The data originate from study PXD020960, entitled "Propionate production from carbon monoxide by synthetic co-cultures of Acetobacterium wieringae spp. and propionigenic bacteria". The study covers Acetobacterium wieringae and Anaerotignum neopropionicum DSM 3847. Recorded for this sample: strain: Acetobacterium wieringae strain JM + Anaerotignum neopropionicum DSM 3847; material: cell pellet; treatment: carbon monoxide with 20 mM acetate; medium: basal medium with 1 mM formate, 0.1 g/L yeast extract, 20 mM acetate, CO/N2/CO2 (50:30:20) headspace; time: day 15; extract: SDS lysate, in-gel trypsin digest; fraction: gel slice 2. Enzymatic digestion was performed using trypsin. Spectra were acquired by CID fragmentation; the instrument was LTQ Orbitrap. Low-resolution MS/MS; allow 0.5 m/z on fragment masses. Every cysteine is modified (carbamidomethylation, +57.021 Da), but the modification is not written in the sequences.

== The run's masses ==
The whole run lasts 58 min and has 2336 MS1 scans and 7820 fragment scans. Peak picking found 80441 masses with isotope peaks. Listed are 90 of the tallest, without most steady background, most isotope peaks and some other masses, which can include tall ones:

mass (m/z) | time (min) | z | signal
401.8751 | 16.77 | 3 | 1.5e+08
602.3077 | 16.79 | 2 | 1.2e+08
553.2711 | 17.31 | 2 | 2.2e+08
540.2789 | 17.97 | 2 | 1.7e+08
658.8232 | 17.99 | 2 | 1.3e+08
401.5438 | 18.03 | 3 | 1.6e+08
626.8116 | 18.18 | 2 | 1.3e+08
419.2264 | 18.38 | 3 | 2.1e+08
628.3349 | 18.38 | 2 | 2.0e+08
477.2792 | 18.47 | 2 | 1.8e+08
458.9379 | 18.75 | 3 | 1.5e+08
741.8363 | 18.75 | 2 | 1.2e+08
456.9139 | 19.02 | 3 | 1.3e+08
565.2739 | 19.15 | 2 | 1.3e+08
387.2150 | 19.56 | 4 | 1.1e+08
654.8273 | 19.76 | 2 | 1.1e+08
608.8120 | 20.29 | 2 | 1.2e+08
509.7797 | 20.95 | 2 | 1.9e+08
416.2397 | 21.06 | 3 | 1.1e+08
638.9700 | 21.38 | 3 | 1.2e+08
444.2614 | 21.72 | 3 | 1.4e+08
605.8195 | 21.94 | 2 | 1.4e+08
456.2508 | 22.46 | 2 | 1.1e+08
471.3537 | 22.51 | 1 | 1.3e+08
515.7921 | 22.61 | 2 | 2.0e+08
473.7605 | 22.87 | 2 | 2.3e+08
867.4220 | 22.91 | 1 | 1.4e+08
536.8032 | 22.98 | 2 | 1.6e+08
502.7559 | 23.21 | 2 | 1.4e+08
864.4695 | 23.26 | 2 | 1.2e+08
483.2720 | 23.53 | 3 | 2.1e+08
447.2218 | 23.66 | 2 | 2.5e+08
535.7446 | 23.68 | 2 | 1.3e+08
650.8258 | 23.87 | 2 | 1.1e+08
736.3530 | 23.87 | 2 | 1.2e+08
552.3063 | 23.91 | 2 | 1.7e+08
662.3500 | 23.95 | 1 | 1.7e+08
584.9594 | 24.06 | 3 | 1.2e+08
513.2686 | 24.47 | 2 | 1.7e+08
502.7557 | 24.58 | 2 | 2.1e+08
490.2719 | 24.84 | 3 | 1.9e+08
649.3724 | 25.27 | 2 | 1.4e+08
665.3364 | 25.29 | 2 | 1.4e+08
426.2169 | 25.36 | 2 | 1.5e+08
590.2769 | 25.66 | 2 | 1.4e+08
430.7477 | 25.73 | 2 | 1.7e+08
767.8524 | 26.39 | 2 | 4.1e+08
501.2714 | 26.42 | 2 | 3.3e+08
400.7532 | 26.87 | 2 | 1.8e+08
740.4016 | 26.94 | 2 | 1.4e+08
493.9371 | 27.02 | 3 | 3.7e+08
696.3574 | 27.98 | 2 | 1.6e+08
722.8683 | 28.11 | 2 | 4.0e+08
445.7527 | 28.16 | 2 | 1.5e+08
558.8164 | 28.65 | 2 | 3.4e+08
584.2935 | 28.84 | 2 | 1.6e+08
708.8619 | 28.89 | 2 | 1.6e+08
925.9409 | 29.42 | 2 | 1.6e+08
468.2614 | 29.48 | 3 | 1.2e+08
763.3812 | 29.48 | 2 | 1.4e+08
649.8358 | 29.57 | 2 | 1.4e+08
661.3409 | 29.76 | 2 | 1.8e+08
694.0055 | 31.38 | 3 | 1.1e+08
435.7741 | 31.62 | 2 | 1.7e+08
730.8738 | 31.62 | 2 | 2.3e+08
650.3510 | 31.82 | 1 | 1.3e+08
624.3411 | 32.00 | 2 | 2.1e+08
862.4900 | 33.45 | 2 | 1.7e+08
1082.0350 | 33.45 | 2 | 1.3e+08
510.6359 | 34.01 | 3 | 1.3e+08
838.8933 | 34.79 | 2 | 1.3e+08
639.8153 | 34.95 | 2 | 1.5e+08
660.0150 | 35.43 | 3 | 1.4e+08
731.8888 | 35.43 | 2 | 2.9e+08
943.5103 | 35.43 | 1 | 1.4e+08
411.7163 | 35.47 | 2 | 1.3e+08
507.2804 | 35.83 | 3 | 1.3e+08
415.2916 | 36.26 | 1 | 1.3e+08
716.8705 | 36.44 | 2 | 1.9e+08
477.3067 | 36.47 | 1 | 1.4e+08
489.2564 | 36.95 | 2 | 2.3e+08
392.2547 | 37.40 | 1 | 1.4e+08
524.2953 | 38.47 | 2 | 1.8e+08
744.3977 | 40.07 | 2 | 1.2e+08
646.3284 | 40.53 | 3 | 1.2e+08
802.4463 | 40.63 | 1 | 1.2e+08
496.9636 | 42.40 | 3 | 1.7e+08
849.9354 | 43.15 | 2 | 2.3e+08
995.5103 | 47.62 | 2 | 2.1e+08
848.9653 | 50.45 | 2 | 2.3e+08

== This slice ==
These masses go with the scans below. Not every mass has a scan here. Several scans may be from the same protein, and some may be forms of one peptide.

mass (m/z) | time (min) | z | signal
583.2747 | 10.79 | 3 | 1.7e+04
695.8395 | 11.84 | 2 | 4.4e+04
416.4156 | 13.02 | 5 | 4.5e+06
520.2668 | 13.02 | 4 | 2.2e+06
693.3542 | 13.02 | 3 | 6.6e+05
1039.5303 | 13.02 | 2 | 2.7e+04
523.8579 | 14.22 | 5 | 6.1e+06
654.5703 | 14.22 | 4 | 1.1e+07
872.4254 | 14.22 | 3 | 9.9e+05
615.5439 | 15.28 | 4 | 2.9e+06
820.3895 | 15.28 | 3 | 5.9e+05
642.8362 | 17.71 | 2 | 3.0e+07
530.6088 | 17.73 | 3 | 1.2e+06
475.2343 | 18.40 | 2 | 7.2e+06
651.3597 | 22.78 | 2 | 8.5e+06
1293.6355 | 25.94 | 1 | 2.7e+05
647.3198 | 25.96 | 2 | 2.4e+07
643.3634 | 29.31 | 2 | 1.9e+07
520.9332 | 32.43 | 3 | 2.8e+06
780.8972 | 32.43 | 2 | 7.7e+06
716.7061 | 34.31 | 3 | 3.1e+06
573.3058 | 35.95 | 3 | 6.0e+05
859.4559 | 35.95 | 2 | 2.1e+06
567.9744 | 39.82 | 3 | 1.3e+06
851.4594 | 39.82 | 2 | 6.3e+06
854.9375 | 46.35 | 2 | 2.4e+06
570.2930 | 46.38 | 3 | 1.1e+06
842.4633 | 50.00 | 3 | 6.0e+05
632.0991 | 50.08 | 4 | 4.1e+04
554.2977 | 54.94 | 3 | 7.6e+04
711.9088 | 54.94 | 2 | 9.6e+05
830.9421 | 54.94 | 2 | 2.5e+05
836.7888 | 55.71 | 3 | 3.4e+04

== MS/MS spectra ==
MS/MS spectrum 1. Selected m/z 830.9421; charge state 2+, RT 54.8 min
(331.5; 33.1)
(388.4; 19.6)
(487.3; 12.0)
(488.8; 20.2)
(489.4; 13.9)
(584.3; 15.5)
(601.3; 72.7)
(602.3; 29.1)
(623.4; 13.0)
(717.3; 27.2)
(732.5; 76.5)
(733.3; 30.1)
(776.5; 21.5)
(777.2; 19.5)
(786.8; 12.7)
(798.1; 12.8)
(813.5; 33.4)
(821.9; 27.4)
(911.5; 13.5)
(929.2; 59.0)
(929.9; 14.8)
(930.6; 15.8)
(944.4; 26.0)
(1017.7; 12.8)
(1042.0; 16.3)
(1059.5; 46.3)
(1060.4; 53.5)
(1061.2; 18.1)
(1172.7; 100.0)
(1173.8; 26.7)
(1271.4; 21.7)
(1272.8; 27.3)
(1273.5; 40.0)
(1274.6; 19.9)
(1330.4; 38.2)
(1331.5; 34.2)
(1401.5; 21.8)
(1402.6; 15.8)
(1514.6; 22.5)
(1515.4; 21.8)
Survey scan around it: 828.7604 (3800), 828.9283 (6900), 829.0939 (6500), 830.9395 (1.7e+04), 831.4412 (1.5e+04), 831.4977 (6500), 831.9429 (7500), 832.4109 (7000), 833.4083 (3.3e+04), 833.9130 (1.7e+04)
Assignments:
ion	m/z
y(4)	388.4
y(5)	487.3
y(6)	601.3
y(7)	732.5
y(9)	944.4
y(10)	1059.5
y(11)	1172.7
y(12)	1271.4
b(7)	717.3
b(9)	929.2
b(10)	1060.4
b(12)	1273.5
b(13)	1330.4
b(14)	1401.5
b(15)	1514.6
b(9)-H2O	911.5
b(6)-H2O or y(6)-NH3	584.3
p-H2O++	821.9
y(7) 13C	733.3
b(10) 13C	1061.2
y(11) 13C	1173.8
b(12) 13C	1274.6
b(13) 13C	1331.5
b(14) 13C	1402.6
Ranked matches:
1. AGCTVLDLVMNVGALK | high
From: Deoxyribose-phosphate aldolase (deoC, A0ABY6HBS5, Acetobacterium wieringae)

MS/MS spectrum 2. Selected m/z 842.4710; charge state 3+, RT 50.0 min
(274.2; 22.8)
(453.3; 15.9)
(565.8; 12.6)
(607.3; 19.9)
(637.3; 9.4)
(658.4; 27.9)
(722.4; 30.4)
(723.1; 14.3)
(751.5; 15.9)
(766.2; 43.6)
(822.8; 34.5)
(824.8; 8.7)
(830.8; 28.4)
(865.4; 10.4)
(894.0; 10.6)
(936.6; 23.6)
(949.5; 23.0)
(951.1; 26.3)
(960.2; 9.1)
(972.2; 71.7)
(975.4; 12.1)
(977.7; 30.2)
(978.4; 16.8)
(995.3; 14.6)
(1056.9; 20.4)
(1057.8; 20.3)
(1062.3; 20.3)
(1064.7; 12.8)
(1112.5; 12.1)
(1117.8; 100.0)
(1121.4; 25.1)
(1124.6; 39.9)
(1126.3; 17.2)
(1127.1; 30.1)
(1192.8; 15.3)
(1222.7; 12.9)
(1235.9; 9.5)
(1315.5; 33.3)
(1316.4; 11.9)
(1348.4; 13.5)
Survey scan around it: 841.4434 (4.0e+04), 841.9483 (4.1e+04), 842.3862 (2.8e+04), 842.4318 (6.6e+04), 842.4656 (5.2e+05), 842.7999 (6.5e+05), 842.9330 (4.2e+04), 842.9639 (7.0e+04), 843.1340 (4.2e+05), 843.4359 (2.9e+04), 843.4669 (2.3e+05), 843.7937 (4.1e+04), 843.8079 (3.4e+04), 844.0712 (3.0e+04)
Assignments:
ion	m/z
y(2)	274.2
y(5)	607.3
y(6)	722.4
y(8)	949.5
y(12)++	658.4
y(14)++	766.2
y(15)++	822.8
y(17)++	936.6
y(18)++	972.2
y(20)++	1056.9
y(21)++	1121.4
b(19)++	960.2
b(5)-NH3	453.3
b(7)-NH3	637.3
b(9)-NH3	865.4
b(10)-H2O	977.7
b(19)-H2O++	951.1
b(22)-H2O++	1117.8
b(18)-NH3++ or b(18)-H2O++	894.0
Ranked matches:
1. QGVQGIADLISKPGVINLDFADVR | fairly high
From: Cell division protein FtsZ (ftsZ, A0A136WE68, Anaerotignum neopropionicum)

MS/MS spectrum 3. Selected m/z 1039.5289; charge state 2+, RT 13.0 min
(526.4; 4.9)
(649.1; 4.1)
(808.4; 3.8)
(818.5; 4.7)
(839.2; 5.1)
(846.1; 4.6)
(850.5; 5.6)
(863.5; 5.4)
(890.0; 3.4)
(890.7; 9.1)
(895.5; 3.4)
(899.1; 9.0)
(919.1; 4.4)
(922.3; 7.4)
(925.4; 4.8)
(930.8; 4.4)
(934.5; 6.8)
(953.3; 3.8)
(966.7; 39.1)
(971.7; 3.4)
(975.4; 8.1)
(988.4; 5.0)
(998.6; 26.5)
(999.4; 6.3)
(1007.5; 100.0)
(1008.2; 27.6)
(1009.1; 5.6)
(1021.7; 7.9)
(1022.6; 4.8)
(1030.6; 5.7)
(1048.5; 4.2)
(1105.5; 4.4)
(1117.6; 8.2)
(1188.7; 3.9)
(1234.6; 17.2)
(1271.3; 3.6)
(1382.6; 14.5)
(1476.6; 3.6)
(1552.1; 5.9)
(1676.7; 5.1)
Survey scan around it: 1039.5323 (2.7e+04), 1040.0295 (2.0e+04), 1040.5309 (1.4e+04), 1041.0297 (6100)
Assignments:
ion	m/z
y(11)	1117.6
y(12)	1188.7
y(14)	1382.6
y(17)++	850.5
y(18)++	919.1
b(5)	526.4
b(9)	890.7
b(11)	1048.5
b(12)	1105.5
b(13)	1234.6
b(15)	1476.6
b(17)	1676.7
b(20)++	966.7
Ranked matches:
1. GIAHM[Oxidation]GIGHASGENKAEIAAK | high
From: Cell division protein FtsZ (ftsZ, A0A136WE68, Anaerotignum neopropionicum)

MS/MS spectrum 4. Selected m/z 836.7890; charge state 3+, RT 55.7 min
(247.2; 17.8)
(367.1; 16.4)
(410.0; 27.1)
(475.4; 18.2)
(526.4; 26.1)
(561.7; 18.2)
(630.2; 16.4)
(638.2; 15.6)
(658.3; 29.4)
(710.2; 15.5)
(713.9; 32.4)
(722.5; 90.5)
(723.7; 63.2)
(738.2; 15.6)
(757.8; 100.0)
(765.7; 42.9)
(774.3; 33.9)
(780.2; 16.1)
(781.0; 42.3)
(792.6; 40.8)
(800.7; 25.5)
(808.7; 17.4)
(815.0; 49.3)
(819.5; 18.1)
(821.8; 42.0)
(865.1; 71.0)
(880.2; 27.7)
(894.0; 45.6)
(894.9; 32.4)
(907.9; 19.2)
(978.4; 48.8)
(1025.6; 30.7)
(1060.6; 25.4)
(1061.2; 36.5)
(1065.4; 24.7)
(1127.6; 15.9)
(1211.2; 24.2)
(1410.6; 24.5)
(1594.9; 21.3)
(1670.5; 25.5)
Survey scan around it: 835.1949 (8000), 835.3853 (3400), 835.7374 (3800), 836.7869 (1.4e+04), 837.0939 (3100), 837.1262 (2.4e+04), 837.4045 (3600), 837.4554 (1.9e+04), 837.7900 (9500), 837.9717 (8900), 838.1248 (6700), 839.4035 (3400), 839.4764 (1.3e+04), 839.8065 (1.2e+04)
Assignments:
ion	m/z
y(8)++	475.4
y(12)++	658.3
y(13)++	722.5
y(14)++	765.7
b(9)	865.1
b(10)	978.4
b(11)	1065.4
b(16)++	780.2
b(18)++	894.0
b(21)++	1060.6
Ranked matches:
1. [Gln->pyro-Glu]-QGVQGIADLISKPGVINLDFADVR | fairly high
From: Cell division protein FtsZ (ftsZ, A0A136WE68, Anaerotignum neopropionicum)

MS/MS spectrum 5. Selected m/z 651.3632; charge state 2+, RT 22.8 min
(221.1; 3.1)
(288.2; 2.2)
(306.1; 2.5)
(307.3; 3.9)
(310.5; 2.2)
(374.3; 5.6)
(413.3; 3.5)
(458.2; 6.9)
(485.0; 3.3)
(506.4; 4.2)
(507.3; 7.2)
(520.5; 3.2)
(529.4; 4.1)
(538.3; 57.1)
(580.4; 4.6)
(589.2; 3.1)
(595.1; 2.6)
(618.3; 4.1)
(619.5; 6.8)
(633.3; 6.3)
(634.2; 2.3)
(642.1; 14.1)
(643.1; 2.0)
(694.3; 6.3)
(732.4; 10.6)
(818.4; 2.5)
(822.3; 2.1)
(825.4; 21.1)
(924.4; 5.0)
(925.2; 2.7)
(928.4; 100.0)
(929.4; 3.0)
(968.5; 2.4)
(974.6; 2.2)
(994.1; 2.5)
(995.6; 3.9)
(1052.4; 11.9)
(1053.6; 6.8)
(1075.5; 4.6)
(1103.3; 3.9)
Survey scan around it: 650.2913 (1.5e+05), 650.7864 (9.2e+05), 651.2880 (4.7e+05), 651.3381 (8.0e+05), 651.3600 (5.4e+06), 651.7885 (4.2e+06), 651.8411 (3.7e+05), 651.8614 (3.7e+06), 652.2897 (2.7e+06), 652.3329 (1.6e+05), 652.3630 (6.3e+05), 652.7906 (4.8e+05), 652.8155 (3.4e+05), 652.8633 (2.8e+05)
Assignments:
ion	m/z
y(6)	618.3
y(7)	732.4
y(9)	928.4
y(10)	1075.5
y(10)++	538.3
b(3)	374.3
p-H2O++	642.1
y(9) 13C	929.4
Ranked matches:
1. LLM[Oxidation]PVNSPVSTK | fairly high
From: SHOCT domain-containing protein (FXB42_14355, A0A5D0WHZ1, Acetobacterium wieringae)

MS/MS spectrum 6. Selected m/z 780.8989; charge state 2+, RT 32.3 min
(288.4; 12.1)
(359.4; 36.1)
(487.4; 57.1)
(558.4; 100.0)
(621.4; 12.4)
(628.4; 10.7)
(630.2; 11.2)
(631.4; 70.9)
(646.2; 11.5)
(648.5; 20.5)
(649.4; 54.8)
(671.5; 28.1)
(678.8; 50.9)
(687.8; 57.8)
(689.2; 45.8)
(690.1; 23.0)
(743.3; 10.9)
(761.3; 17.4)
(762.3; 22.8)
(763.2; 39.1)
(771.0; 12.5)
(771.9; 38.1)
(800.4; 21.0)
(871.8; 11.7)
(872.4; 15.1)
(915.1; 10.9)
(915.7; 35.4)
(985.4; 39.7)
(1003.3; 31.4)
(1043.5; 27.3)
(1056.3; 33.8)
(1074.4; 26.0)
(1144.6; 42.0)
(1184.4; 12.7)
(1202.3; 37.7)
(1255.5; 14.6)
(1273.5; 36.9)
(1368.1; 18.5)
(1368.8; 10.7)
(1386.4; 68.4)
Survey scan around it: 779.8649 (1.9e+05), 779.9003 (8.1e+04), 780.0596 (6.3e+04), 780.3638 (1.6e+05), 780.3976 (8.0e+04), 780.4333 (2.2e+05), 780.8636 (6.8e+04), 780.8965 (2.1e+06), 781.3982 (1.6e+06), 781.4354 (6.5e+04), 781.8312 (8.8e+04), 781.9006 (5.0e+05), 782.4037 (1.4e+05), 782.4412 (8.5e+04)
Assignments:
ion	m/z
y(3)	359.4
y(4)	487.4
y(5)	558.4
y(6)	671.5
y(7)	800.4
y(8)	915.7
y(9)	1043.5
y(10)	1144.6
y(12)++	687.8
b(6)	646.2
b(7)	761.3
b(9)	1003.3
b(10)	1074.4
b(11)	1202.3
b(13)	1386.4
b(7)-H2O	743.3
b(8)-H2O	872.4
b(9)-H2O	985.4
b(11)-H2O	1184.4
b(13)-H2O	1368.8
y(2) or b(3)	288.4
y(11)-H2O++ or b(6)-H2O	628.4
b(12)-H2O or y(11)-H2O	1255.5
y(11) or b(12)	1273.5
p-H2O++	771.9
Ranked matches:
1. SVTETQDEIAQALR | high
From: Cell division protein FtsZ (ftsZ, A0A136WE68, Anaerotignum neopropionicum)

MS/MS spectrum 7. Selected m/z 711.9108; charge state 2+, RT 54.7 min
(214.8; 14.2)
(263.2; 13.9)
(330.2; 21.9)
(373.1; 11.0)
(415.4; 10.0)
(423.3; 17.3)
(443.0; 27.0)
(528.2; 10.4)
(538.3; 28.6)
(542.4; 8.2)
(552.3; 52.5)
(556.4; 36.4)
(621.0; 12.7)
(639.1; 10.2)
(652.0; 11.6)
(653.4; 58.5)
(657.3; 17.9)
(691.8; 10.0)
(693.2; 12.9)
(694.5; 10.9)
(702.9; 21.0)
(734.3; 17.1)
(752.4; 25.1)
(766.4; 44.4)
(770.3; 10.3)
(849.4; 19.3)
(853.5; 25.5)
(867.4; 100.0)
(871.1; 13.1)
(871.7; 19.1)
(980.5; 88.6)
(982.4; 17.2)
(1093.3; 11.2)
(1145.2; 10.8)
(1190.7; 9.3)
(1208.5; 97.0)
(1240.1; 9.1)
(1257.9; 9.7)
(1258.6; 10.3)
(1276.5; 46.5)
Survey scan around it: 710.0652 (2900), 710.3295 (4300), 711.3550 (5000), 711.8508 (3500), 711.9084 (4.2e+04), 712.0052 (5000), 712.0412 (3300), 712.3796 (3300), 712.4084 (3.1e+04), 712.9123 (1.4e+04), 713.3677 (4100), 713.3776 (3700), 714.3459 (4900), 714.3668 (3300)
Assignments:
ion	m/z
y(3)	423.3
y(4)	552.3
y(5)	653.4
y(6)	766.4
y(7)	867.4
y(8)	980.5
y(10)	1208.5
b(3)	330.2
b(4)	443.0
b(5)	556.4
b(6)	657.3
b(7)	770.3
b(8)	871.7
b(11)	1276.5
y(7)-H2O	849.4
y(10)-H2O	1190.7
b(5)-H2O	538.3
b(7)-H2O	752.4
b(8)-H2O	853.5
b(9)-H2O	982.4
b(11)-H2O	1258.6
a(5)	528.2
p-H2O++	702.9
Ranked matches:
1. TIDILTLTEYLK | high
From: SHOCT domain-containing protein (FXB42_14355, A0A5D0WHZ1, Acetobacterium wieringae)

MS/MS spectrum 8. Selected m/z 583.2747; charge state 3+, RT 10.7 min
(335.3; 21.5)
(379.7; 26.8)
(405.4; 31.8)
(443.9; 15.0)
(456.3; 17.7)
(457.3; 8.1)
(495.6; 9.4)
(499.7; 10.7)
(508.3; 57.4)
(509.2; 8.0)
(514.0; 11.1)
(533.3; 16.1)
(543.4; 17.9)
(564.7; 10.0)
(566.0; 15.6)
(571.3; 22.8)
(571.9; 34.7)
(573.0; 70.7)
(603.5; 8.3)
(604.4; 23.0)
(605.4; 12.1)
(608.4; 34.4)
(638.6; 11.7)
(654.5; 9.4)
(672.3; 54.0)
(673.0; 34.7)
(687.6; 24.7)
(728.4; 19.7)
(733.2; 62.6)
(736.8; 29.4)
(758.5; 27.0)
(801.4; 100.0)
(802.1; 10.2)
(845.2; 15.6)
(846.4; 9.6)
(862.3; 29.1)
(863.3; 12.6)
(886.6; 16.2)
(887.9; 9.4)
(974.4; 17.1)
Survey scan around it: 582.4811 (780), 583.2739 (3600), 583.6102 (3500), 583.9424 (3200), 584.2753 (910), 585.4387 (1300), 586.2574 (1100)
Assignments:
ion	m/z
y(3)	405.4
y(4)	533.3
y(5)	604.4
y(6)	733.2
y(7)	862.3
y(11)++	603.5
b(4)	456.3
b(5)	543.4
b(8)	758.5
b(8)++	379.7
b(9)	886.6
b(9)++	443.9
b(10)++	508.3
b(11)++	573.0
b(12)++	608.4
b(13)++	672.3
b(14)++	736.8
b(15)++	801.4
b(7) or y(13)-H2O++	687.6
y(5) 13C	605.4
y(7) 13C	863.3
Ranked matches:
1. RAEVSSGAQEEAQEEK | high
From: Cell division protein FtsZ (ftsZ, A0A136WE68, Anaerotignum neopropionicum)

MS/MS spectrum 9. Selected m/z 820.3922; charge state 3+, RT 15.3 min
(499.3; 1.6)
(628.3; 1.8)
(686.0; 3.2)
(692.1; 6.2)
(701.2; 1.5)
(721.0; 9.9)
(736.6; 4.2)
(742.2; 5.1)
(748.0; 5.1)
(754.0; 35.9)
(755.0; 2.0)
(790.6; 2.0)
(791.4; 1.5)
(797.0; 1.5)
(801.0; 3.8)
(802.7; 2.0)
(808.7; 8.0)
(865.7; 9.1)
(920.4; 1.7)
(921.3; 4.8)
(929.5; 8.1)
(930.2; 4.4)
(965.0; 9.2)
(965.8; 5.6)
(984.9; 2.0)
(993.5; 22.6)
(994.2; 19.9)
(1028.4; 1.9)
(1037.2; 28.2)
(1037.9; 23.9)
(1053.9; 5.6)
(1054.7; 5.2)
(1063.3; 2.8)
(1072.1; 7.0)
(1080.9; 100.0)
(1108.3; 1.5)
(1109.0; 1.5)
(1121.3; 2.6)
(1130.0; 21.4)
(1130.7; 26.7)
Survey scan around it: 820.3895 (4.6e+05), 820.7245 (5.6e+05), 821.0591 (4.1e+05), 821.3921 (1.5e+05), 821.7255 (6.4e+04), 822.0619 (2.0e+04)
Assignments:
ion	m/z
y(12)++	736.6
y(13)++	801.0
y(14)++	865.7
y(15)++	929.5
y(16)++	965.0
y(17)++	993.5
y(18)++	1037.2
y(19)++	1080.9
y(19)+++	721.0
y(20)++	1130.0
y(20)+++	754.0
Ranked matches:
1. AEVSSGAQEEAQEEKEEEVRPK | high
From: Cell division protein FtsZ (ftsZ, A0A136WE68, Anaerotignum neopropionicum)

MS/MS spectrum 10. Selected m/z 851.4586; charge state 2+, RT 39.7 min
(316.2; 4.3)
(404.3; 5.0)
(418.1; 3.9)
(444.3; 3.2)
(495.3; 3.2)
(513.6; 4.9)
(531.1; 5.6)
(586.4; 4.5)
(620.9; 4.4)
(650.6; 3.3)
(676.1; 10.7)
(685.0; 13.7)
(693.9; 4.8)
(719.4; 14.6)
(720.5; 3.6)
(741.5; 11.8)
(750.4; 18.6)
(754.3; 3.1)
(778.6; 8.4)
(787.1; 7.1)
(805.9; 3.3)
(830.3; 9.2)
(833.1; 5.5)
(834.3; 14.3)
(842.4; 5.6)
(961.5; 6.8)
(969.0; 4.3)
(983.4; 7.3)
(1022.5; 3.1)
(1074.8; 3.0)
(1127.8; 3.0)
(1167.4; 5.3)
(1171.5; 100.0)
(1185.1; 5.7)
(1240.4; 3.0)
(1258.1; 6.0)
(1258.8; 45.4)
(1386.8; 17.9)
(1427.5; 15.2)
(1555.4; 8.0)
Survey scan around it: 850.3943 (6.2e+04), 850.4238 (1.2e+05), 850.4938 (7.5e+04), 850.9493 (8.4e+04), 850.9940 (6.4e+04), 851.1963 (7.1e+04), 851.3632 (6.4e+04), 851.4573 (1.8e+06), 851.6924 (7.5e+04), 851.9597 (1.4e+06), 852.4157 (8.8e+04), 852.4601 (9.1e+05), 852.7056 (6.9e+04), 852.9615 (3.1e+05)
Assignments:
ion	m/z
y(4)	404.3
y(7)	719.4
y(9)	961.5
y(10)	1074.8
y(11)	1171.5
y(11)++	586.4
y(12)	1258.8
y(13)	1386.8
y(13)++	693.9
y(14)++	750.4
b(3)	316.2
b(4)	444.3
b(5)	531.1
b(7)	741.5
b(9)	983.4
b(13)	1427.5
y(8)-H2O	830.3
y(12)-H2O++	620.9
y(13)-H2O++	685.0
p-H2O++	842.4
y(7) 13C	720.5
Ranked matches:
1. MAIQSPLLETTIEGAK | high
From: Cell division protein FtsZ (ftsZ, A0A136WE68, Anaerotignum neopropionicum)

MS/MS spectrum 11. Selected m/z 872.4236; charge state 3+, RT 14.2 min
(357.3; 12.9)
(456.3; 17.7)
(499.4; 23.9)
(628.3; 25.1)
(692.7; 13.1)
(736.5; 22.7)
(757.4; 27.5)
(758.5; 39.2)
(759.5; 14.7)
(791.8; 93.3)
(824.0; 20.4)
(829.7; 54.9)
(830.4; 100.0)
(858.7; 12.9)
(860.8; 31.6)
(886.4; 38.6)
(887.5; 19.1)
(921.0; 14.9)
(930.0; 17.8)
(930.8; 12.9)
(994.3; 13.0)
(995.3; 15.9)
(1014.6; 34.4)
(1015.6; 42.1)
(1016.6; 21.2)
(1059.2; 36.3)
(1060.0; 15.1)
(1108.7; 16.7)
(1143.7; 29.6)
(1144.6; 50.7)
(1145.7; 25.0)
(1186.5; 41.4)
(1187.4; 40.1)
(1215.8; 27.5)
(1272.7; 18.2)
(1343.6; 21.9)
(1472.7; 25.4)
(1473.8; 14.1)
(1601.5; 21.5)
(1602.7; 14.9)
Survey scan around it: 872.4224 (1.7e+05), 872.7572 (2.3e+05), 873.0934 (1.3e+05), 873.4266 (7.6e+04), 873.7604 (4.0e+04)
Compared with scan 8, this peptide measures about 867.45 Da heavier. Recurring here: that scan's b(4) and b(8). Moved by the same mass: scan 8's y(3) to 1272.7 (y(10) here).
Assignments:
ion	m/z
y(4)	499.4
y(5)	628.3
y(6)	757.4
y(8)	1014.6
y(9)	1143.7
y(10)	1272.7
y(12)++	736.5
b(3)	357.3
b(4)	456.3
b(8)	758.5
b(10)	1015.6
b(11)	1144.6
b(12)	1215.8
b(13)	1343.6
b(14)	1472.7
b(15)	1601.5
b(18)++	994.3
b(19)++	1059.2
b(20)++	1108.7
b(21)++	1186.5
b(21)+++	791.8
b(22)+++	824.0
y(7) or b(9)	886.4
b(8) 13C	759.5
b(10) 13C	1016.6
b(11) 13C	1145.7
b(14) 13C	1473.8
b(15) 13C	1602.7
Ranked matches:
1. RAEVSSGAQEEAQEEKEEEVRPK | high
From: Cell division protein FtsZ (ftsZ, A0A136WE68, Anaerotignum neopropionicum)

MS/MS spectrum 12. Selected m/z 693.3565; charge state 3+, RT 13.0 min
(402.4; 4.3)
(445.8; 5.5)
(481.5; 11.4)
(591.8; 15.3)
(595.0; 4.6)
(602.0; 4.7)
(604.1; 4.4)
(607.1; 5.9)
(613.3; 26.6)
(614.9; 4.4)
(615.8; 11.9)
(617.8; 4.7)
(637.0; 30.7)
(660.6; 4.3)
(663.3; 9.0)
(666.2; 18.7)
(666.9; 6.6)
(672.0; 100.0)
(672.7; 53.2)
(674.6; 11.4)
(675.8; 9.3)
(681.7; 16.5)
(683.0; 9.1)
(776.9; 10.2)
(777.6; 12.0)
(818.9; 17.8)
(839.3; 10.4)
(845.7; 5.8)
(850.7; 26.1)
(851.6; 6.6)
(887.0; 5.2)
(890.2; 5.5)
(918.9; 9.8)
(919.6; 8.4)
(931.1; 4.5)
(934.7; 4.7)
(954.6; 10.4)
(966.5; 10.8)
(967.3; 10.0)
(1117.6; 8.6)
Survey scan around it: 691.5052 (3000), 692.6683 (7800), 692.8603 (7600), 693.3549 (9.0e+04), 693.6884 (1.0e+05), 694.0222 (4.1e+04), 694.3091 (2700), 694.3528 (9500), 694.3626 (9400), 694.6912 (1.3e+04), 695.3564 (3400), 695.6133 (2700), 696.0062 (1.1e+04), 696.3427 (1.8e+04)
Same neutral mass as scan 3, at another charge and at about the same time. Shared peaks include scan 3's b(20)++, y(11), y(17)++ and y(18)++.
Assignments:
ion	m/z
y(4)	402.4
y(11)	1117.6
y(12)++	595.0
y(13)++	663.3
y(16)++	776.9
y(17)++	850.7
y(18)++	918.9
y(18)+++	613.3
y(19)++	954.6
y(19)+++	637.0
b(9)++	445.8
b(10)++	481.5
b(13)++	617.8
b(17)++	839.3
b(19)++	931.1
b(20)++	966.5
y(14)-H2O++	683.0
y(20)+++ or b(14)++	674.6
Ranked matches:
1. GIAHM[Oxidation]GIGHASGENKAEIAAK | high
From: Cell division protein FtsZ (ftsZ, A0A136WE68, Anaerotignum neopropionicum)

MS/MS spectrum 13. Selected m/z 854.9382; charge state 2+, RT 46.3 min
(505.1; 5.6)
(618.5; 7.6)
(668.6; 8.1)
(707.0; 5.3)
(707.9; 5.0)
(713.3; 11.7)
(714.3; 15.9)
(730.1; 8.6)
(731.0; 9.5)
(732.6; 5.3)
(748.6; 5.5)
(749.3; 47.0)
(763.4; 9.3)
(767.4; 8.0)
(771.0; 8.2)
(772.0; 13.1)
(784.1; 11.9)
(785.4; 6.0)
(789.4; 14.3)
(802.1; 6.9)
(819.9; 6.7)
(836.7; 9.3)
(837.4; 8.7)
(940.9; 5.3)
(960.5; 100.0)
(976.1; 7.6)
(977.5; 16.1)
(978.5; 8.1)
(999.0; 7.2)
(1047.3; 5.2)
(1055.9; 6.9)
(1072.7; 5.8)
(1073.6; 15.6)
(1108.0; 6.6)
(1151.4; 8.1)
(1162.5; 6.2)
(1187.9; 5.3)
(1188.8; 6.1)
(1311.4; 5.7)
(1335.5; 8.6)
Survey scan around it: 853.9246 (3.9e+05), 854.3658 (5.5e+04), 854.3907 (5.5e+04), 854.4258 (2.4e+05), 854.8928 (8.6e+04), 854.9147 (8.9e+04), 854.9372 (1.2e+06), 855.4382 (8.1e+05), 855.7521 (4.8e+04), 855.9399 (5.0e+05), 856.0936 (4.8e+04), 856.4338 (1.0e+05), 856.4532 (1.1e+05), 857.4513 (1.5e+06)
Assignments:
ion	m/z
y(9)	960.5
y(10)	1073.6
y(12)	1335.5
y(12)++	668.6
y(14)++	789.4
b(6)	749.3
b(8)	977.5
b(10)	1151.4
y(7)-H2O	714.3
b(8) 13C	978.5
Ranked matches:
1. MLEFDIPMSSVAQIK | high
From: Cell division protein FtsZ (ftsZ, A0A136WE68, Anaerotignum neopropionicum)

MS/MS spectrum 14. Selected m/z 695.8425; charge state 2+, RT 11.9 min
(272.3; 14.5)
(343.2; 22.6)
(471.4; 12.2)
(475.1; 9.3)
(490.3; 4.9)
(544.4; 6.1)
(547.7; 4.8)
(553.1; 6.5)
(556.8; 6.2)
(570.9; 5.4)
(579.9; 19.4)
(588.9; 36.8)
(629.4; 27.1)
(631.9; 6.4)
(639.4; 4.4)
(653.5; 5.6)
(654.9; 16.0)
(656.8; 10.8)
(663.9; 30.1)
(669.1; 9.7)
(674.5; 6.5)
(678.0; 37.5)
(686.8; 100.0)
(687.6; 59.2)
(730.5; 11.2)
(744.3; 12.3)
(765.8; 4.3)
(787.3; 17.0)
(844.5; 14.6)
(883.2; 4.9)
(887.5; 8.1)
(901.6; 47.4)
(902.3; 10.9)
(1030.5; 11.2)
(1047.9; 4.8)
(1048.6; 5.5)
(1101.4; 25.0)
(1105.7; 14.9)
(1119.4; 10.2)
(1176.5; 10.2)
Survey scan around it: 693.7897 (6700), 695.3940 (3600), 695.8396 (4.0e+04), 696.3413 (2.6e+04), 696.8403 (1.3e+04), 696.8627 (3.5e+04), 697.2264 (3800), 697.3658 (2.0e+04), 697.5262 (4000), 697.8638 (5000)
Assignments:
ion	m/z
y(2)	272.3
y(5)	471.4
y(7)	629.4
y(8)	730.5
y(9)	787.3
y(10)	844.5
y(11)	901.6
y(13)	1105.7
y(14)	1176.5
y(14)++	588.9
y(15)++	639.4
b(5)	490.3
b(14)	1119.4
y(13)-H2O++	544.4
y(14)-H2O++	579.9
b(9)-H2O	744.3
b(14)-H2O	1101.4
y(3) or b(4)	343.2
b(13)-H2O or y(12)-H2O	1030.5
p-H2O++	686.8
Ranked matches:
1. ITAGM[Oxidation]GGGTGTGAAPR | high
From: Cell division protein FtsZ (ftsZ, A0A136WE68, Anaerotignum neopropionicum)

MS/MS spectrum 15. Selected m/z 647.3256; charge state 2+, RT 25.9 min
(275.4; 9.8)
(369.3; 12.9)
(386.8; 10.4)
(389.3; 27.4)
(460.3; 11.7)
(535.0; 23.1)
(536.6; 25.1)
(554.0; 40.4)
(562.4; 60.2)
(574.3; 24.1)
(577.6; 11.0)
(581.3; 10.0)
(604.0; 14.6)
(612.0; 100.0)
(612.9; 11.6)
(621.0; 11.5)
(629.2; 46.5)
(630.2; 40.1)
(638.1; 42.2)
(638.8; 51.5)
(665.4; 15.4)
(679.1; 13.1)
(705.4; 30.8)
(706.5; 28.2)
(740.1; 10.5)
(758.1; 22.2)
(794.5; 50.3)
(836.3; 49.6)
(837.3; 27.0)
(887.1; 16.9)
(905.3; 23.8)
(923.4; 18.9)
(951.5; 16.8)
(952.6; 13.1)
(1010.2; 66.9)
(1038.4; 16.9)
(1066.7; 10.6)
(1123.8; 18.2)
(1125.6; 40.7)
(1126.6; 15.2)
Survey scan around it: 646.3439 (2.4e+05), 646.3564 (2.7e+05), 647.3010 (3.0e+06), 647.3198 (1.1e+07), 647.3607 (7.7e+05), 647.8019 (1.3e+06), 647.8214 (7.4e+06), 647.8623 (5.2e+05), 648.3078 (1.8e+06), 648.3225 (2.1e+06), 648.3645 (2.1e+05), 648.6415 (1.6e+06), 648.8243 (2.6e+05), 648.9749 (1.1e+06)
Assignments:
ion	m/z
y(2)	275.4
y(3)	389.3
y(5)	665.4
y(6)	794.5
y(7)	923.4
y(8)	1010.2
y(9)	1123.8
y(9)++	562.4
b(6)	629.2
b(7)	758.1
b(8) or y(7)-H2O	905.3
p-H2O++	638.8
Ranked matches:
1. GIISEEEFNQK | fairly high
From: SHOCT domain-containing protein (FXB42_14355, A0A5D0WHZ1, Acetobacterium wieringae)

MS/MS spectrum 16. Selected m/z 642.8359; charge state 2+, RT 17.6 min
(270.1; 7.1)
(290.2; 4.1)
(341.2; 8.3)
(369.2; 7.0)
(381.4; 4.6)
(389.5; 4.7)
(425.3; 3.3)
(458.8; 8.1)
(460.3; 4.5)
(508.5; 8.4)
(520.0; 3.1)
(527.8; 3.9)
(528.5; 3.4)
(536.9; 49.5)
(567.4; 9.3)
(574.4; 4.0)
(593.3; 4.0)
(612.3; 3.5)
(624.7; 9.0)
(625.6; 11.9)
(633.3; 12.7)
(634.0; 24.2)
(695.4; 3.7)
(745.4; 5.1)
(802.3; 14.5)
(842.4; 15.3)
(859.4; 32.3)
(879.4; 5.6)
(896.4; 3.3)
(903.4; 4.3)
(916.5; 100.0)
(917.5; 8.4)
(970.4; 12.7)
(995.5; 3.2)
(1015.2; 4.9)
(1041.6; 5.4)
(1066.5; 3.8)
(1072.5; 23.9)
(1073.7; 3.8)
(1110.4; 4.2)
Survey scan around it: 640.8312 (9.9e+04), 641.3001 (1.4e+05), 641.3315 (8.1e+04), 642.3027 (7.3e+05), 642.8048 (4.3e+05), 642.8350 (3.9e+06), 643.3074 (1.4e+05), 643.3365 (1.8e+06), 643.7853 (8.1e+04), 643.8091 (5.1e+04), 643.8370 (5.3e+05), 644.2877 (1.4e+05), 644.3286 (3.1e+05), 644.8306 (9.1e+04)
Assignments:
ion	m/z
y(2)	290.2
y(4)	460.3
y(5)	574.4
y(7)	745.4
y(8)	802.3
y(9)	859.4
y(10)	916.5
y(10)++	458.8
y(11)++	508.5
y(12)	1072.5
y(12)++	536.9
y(13)++	593.3
b(3)	270.1
b(4)	369.2
b(11)	896.4
b(12)	995.5
b(13)	1110.4
y(9)-NH3	842.4
b(11)-NH3	879.4
a(4)	341.2
p-H2O++	634.0
y(10) 13C	917.5
y(12) 13C	1073.7
Ranked matches:
1. VIGVGGGGNNAVDR | high
From: Cell division protein FtsZ (ftsZ, A0A136WE68, Anaerotignum neopropionicum)

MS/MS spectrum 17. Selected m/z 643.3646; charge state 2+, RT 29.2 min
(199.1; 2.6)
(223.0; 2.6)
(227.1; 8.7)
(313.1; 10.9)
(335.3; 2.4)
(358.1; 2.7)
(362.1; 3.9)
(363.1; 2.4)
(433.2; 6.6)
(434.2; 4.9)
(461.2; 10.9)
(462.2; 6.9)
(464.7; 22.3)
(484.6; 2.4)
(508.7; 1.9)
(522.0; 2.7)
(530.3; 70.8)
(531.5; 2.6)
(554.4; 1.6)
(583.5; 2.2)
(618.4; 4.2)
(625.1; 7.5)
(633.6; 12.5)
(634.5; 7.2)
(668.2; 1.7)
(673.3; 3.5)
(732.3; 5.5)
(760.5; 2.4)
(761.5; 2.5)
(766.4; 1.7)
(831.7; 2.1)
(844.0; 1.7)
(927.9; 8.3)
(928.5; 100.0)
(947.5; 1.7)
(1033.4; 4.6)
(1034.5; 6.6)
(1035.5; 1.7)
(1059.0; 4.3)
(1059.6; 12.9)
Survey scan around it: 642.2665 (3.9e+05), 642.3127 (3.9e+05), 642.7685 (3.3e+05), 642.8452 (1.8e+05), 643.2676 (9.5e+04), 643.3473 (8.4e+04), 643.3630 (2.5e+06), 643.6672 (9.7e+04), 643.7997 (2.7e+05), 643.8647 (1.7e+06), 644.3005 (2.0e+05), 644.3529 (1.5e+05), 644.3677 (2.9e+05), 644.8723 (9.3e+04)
Against scan 5, this peptide measures about 16.00 Da lighter. The peaks in common include scan 5's y(6), y(7) and y(9). Moved by the same mass, divided by the ion's charge: scan 5's b(3) to 358.1, y(10) to 1059.6, y(10)++ to 530.3.
Assignments:
ion	m/z
y(3)	335.3
y(6)	618.4
y(7)	732.3
y(9)	928.5
y(9)++	464.7
y(10)	1059.6
y(10)++	530.3
b(2)	227.1
b(3)	358.1
b(5)	554.4
a(2)	199.1
Ranked matches:
1. LLMPVNSPVSTK | high
From: SHOCT domain-containing protein (FXB42_14355, A0A5D0WHZ1, Acetobacterium wieringae)

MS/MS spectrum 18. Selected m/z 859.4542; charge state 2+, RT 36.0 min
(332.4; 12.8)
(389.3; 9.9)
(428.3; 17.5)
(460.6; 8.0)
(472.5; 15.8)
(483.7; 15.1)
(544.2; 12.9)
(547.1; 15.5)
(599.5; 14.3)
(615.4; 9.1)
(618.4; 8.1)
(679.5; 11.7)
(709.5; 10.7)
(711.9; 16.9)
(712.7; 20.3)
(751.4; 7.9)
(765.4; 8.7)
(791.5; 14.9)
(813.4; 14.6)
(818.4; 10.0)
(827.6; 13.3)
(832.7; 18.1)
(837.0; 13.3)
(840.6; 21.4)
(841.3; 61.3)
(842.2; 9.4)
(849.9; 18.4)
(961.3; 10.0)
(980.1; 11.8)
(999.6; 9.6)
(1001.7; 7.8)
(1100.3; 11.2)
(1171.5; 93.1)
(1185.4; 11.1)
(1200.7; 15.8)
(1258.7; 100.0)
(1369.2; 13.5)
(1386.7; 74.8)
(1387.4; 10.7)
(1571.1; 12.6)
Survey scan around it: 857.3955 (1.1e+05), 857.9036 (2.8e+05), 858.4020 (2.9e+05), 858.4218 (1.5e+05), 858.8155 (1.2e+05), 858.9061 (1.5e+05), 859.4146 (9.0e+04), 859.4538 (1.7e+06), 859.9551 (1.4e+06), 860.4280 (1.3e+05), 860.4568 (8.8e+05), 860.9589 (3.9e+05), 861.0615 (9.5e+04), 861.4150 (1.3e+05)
Against scan 10, the neutral mass is about 15.99 Da heavier. Shared peaks include that scan's y(11), y(12) and y(13). Shifted by that mass: that scan's b(3) to 332.4, b(5) to 547.1, b(9) to 999.6.
Assignments:
ion	m/z
y(6)	618.4
y(11)	1171.5
y(12)	1258.7
y(13)	1386.7
y(15)	1571.1
b(3)	332.4
b(5)	547.1
b(9)	999.6
y(9)-H2O++	472.5
Ranked matches:
1. M[Oxidation]AIQSPLLETTIEGAK | fairly high
From: Cell division protein FtsZ (ftsZ, A0A136WE68, Anaerotignum neopropionicum)

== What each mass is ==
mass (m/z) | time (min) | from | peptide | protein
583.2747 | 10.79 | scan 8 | RAEVSSGAQEEAQEEK | ftsZ
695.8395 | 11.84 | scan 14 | ITAGM[Oxidation]GGGTGTGAAPR | ftsZ
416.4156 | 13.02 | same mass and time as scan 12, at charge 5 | GIAHM[Oxidation]GIGHASGENKAEIAAK | ftsZ
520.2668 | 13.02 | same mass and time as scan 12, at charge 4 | GIAHM[Oxidation]GIGHASGENKAEIAAK | ftsZ
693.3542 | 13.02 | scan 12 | GIAHM[Oxidation]GIGHASGENKAEIAAK | ftsZ
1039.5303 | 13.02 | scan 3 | GIAHM[Oxidation]GIGHASGENKAEIAAK | ftsZ
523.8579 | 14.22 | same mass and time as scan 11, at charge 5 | RAEVSSGAQEEAQEEKEEEVRPK | ftsZ
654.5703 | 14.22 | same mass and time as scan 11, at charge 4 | RAEVSSGAQEEAQEEKEEEVRPK | ftsZ
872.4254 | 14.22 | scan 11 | RAEVSSGAQEEAQEEKEEEVRPK | ftsZ
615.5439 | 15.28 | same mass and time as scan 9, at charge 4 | AEVSSGAQEEAQEEKEEEVRPK | ftsZ
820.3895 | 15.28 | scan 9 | AEVSSGAQEEAQEEKEEEVRPK | ftsZ
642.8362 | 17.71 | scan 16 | VIGVGGGGNNAVDR | ftsZ
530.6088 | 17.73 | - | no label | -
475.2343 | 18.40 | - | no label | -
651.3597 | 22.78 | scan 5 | LLM[Oxidation]PVNSPVSTK | SHOCT domain-containing protein (A0A5D0WHZ1)
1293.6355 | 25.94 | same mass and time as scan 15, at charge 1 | GIISEEEFNQK | SHOCT domain-containing protein (A0A5D0WHZ1)
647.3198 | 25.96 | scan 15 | GIISEEEFNQK | SHOCT domain-containing protein (A0A5D0WHZ1)
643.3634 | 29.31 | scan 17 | LLMPVNSPVSTK | SHOCT domain-containing protein (A0A5D0WHZ1)
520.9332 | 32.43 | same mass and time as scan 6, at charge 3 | SVTETQDEIAQALR | ftsZ
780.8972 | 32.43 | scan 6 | SVTETQDEIAQALR | ftsZ
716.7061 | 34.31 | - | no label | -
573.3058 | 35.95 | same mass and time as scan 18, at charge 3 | M[Oxidation]AIQSPLLETTIEGAK | ftsZ
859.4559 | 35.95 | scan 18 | M[Oxidation]AIQSPLLETTIEGAK | ftsZ
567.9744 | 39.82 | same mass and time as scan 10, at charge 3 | MAIQSPLLETTIEGAK | ftsZ
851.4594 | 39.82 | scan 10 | MAIQSPLLETTIEGAK | ftsZ
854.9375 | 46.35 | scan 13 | MLEFDIPMSSVAQIK | ftsZ
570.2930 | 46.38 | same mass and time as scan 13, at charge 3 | MLEFDIPMSSVAQIK | ftsZ
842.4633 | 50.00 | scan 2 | QGVQGIADLISKPGVINLDFADVR | ftsZ
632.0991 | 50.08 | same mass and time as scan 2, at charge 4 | QGVQGIADLISKPGVINLDFADVR | ftsZ
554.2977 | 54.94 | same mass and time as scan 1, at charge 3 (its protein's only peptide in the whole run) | AGCTVLDLVMNVGALK | deoC (rests on one peptide)
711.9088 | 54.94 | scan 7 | TIDILTLTEYLK | SHOCT domain-containing protein (A0A5D0WHZ1)
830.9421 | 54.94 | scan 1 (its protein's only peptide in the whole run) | AGCTVLDLVMNVGALK | deoC (rests on one peptide)
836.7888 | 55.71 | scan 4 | [Gln->pyro-Glu]-QGVQGIADLISKPGVINLDFADVR | ftsZ

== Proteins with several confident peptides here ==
- Scans 2, 3, 4, 6, 8, 9, 10, 11, 12, 13, 14, 16 and 18: 10 peptides of Cell division protein FtsZ (ftsZ, A0A136WE68, Anaerotignum neopropionicum). These scans cover residues 1-29, 81-94, 101-116, 192-215, 222-258 and 326-348 of its 371 residues.
- Scans 5, 7, 15 and 17: 3 peptides of SHOCT domain-containing protein (FXB42_14355, A0A5D0WHZ1, Acetobacterium wieringae). These scans cover residues 84-95, 195-206 and 386-396 of its 404 residues.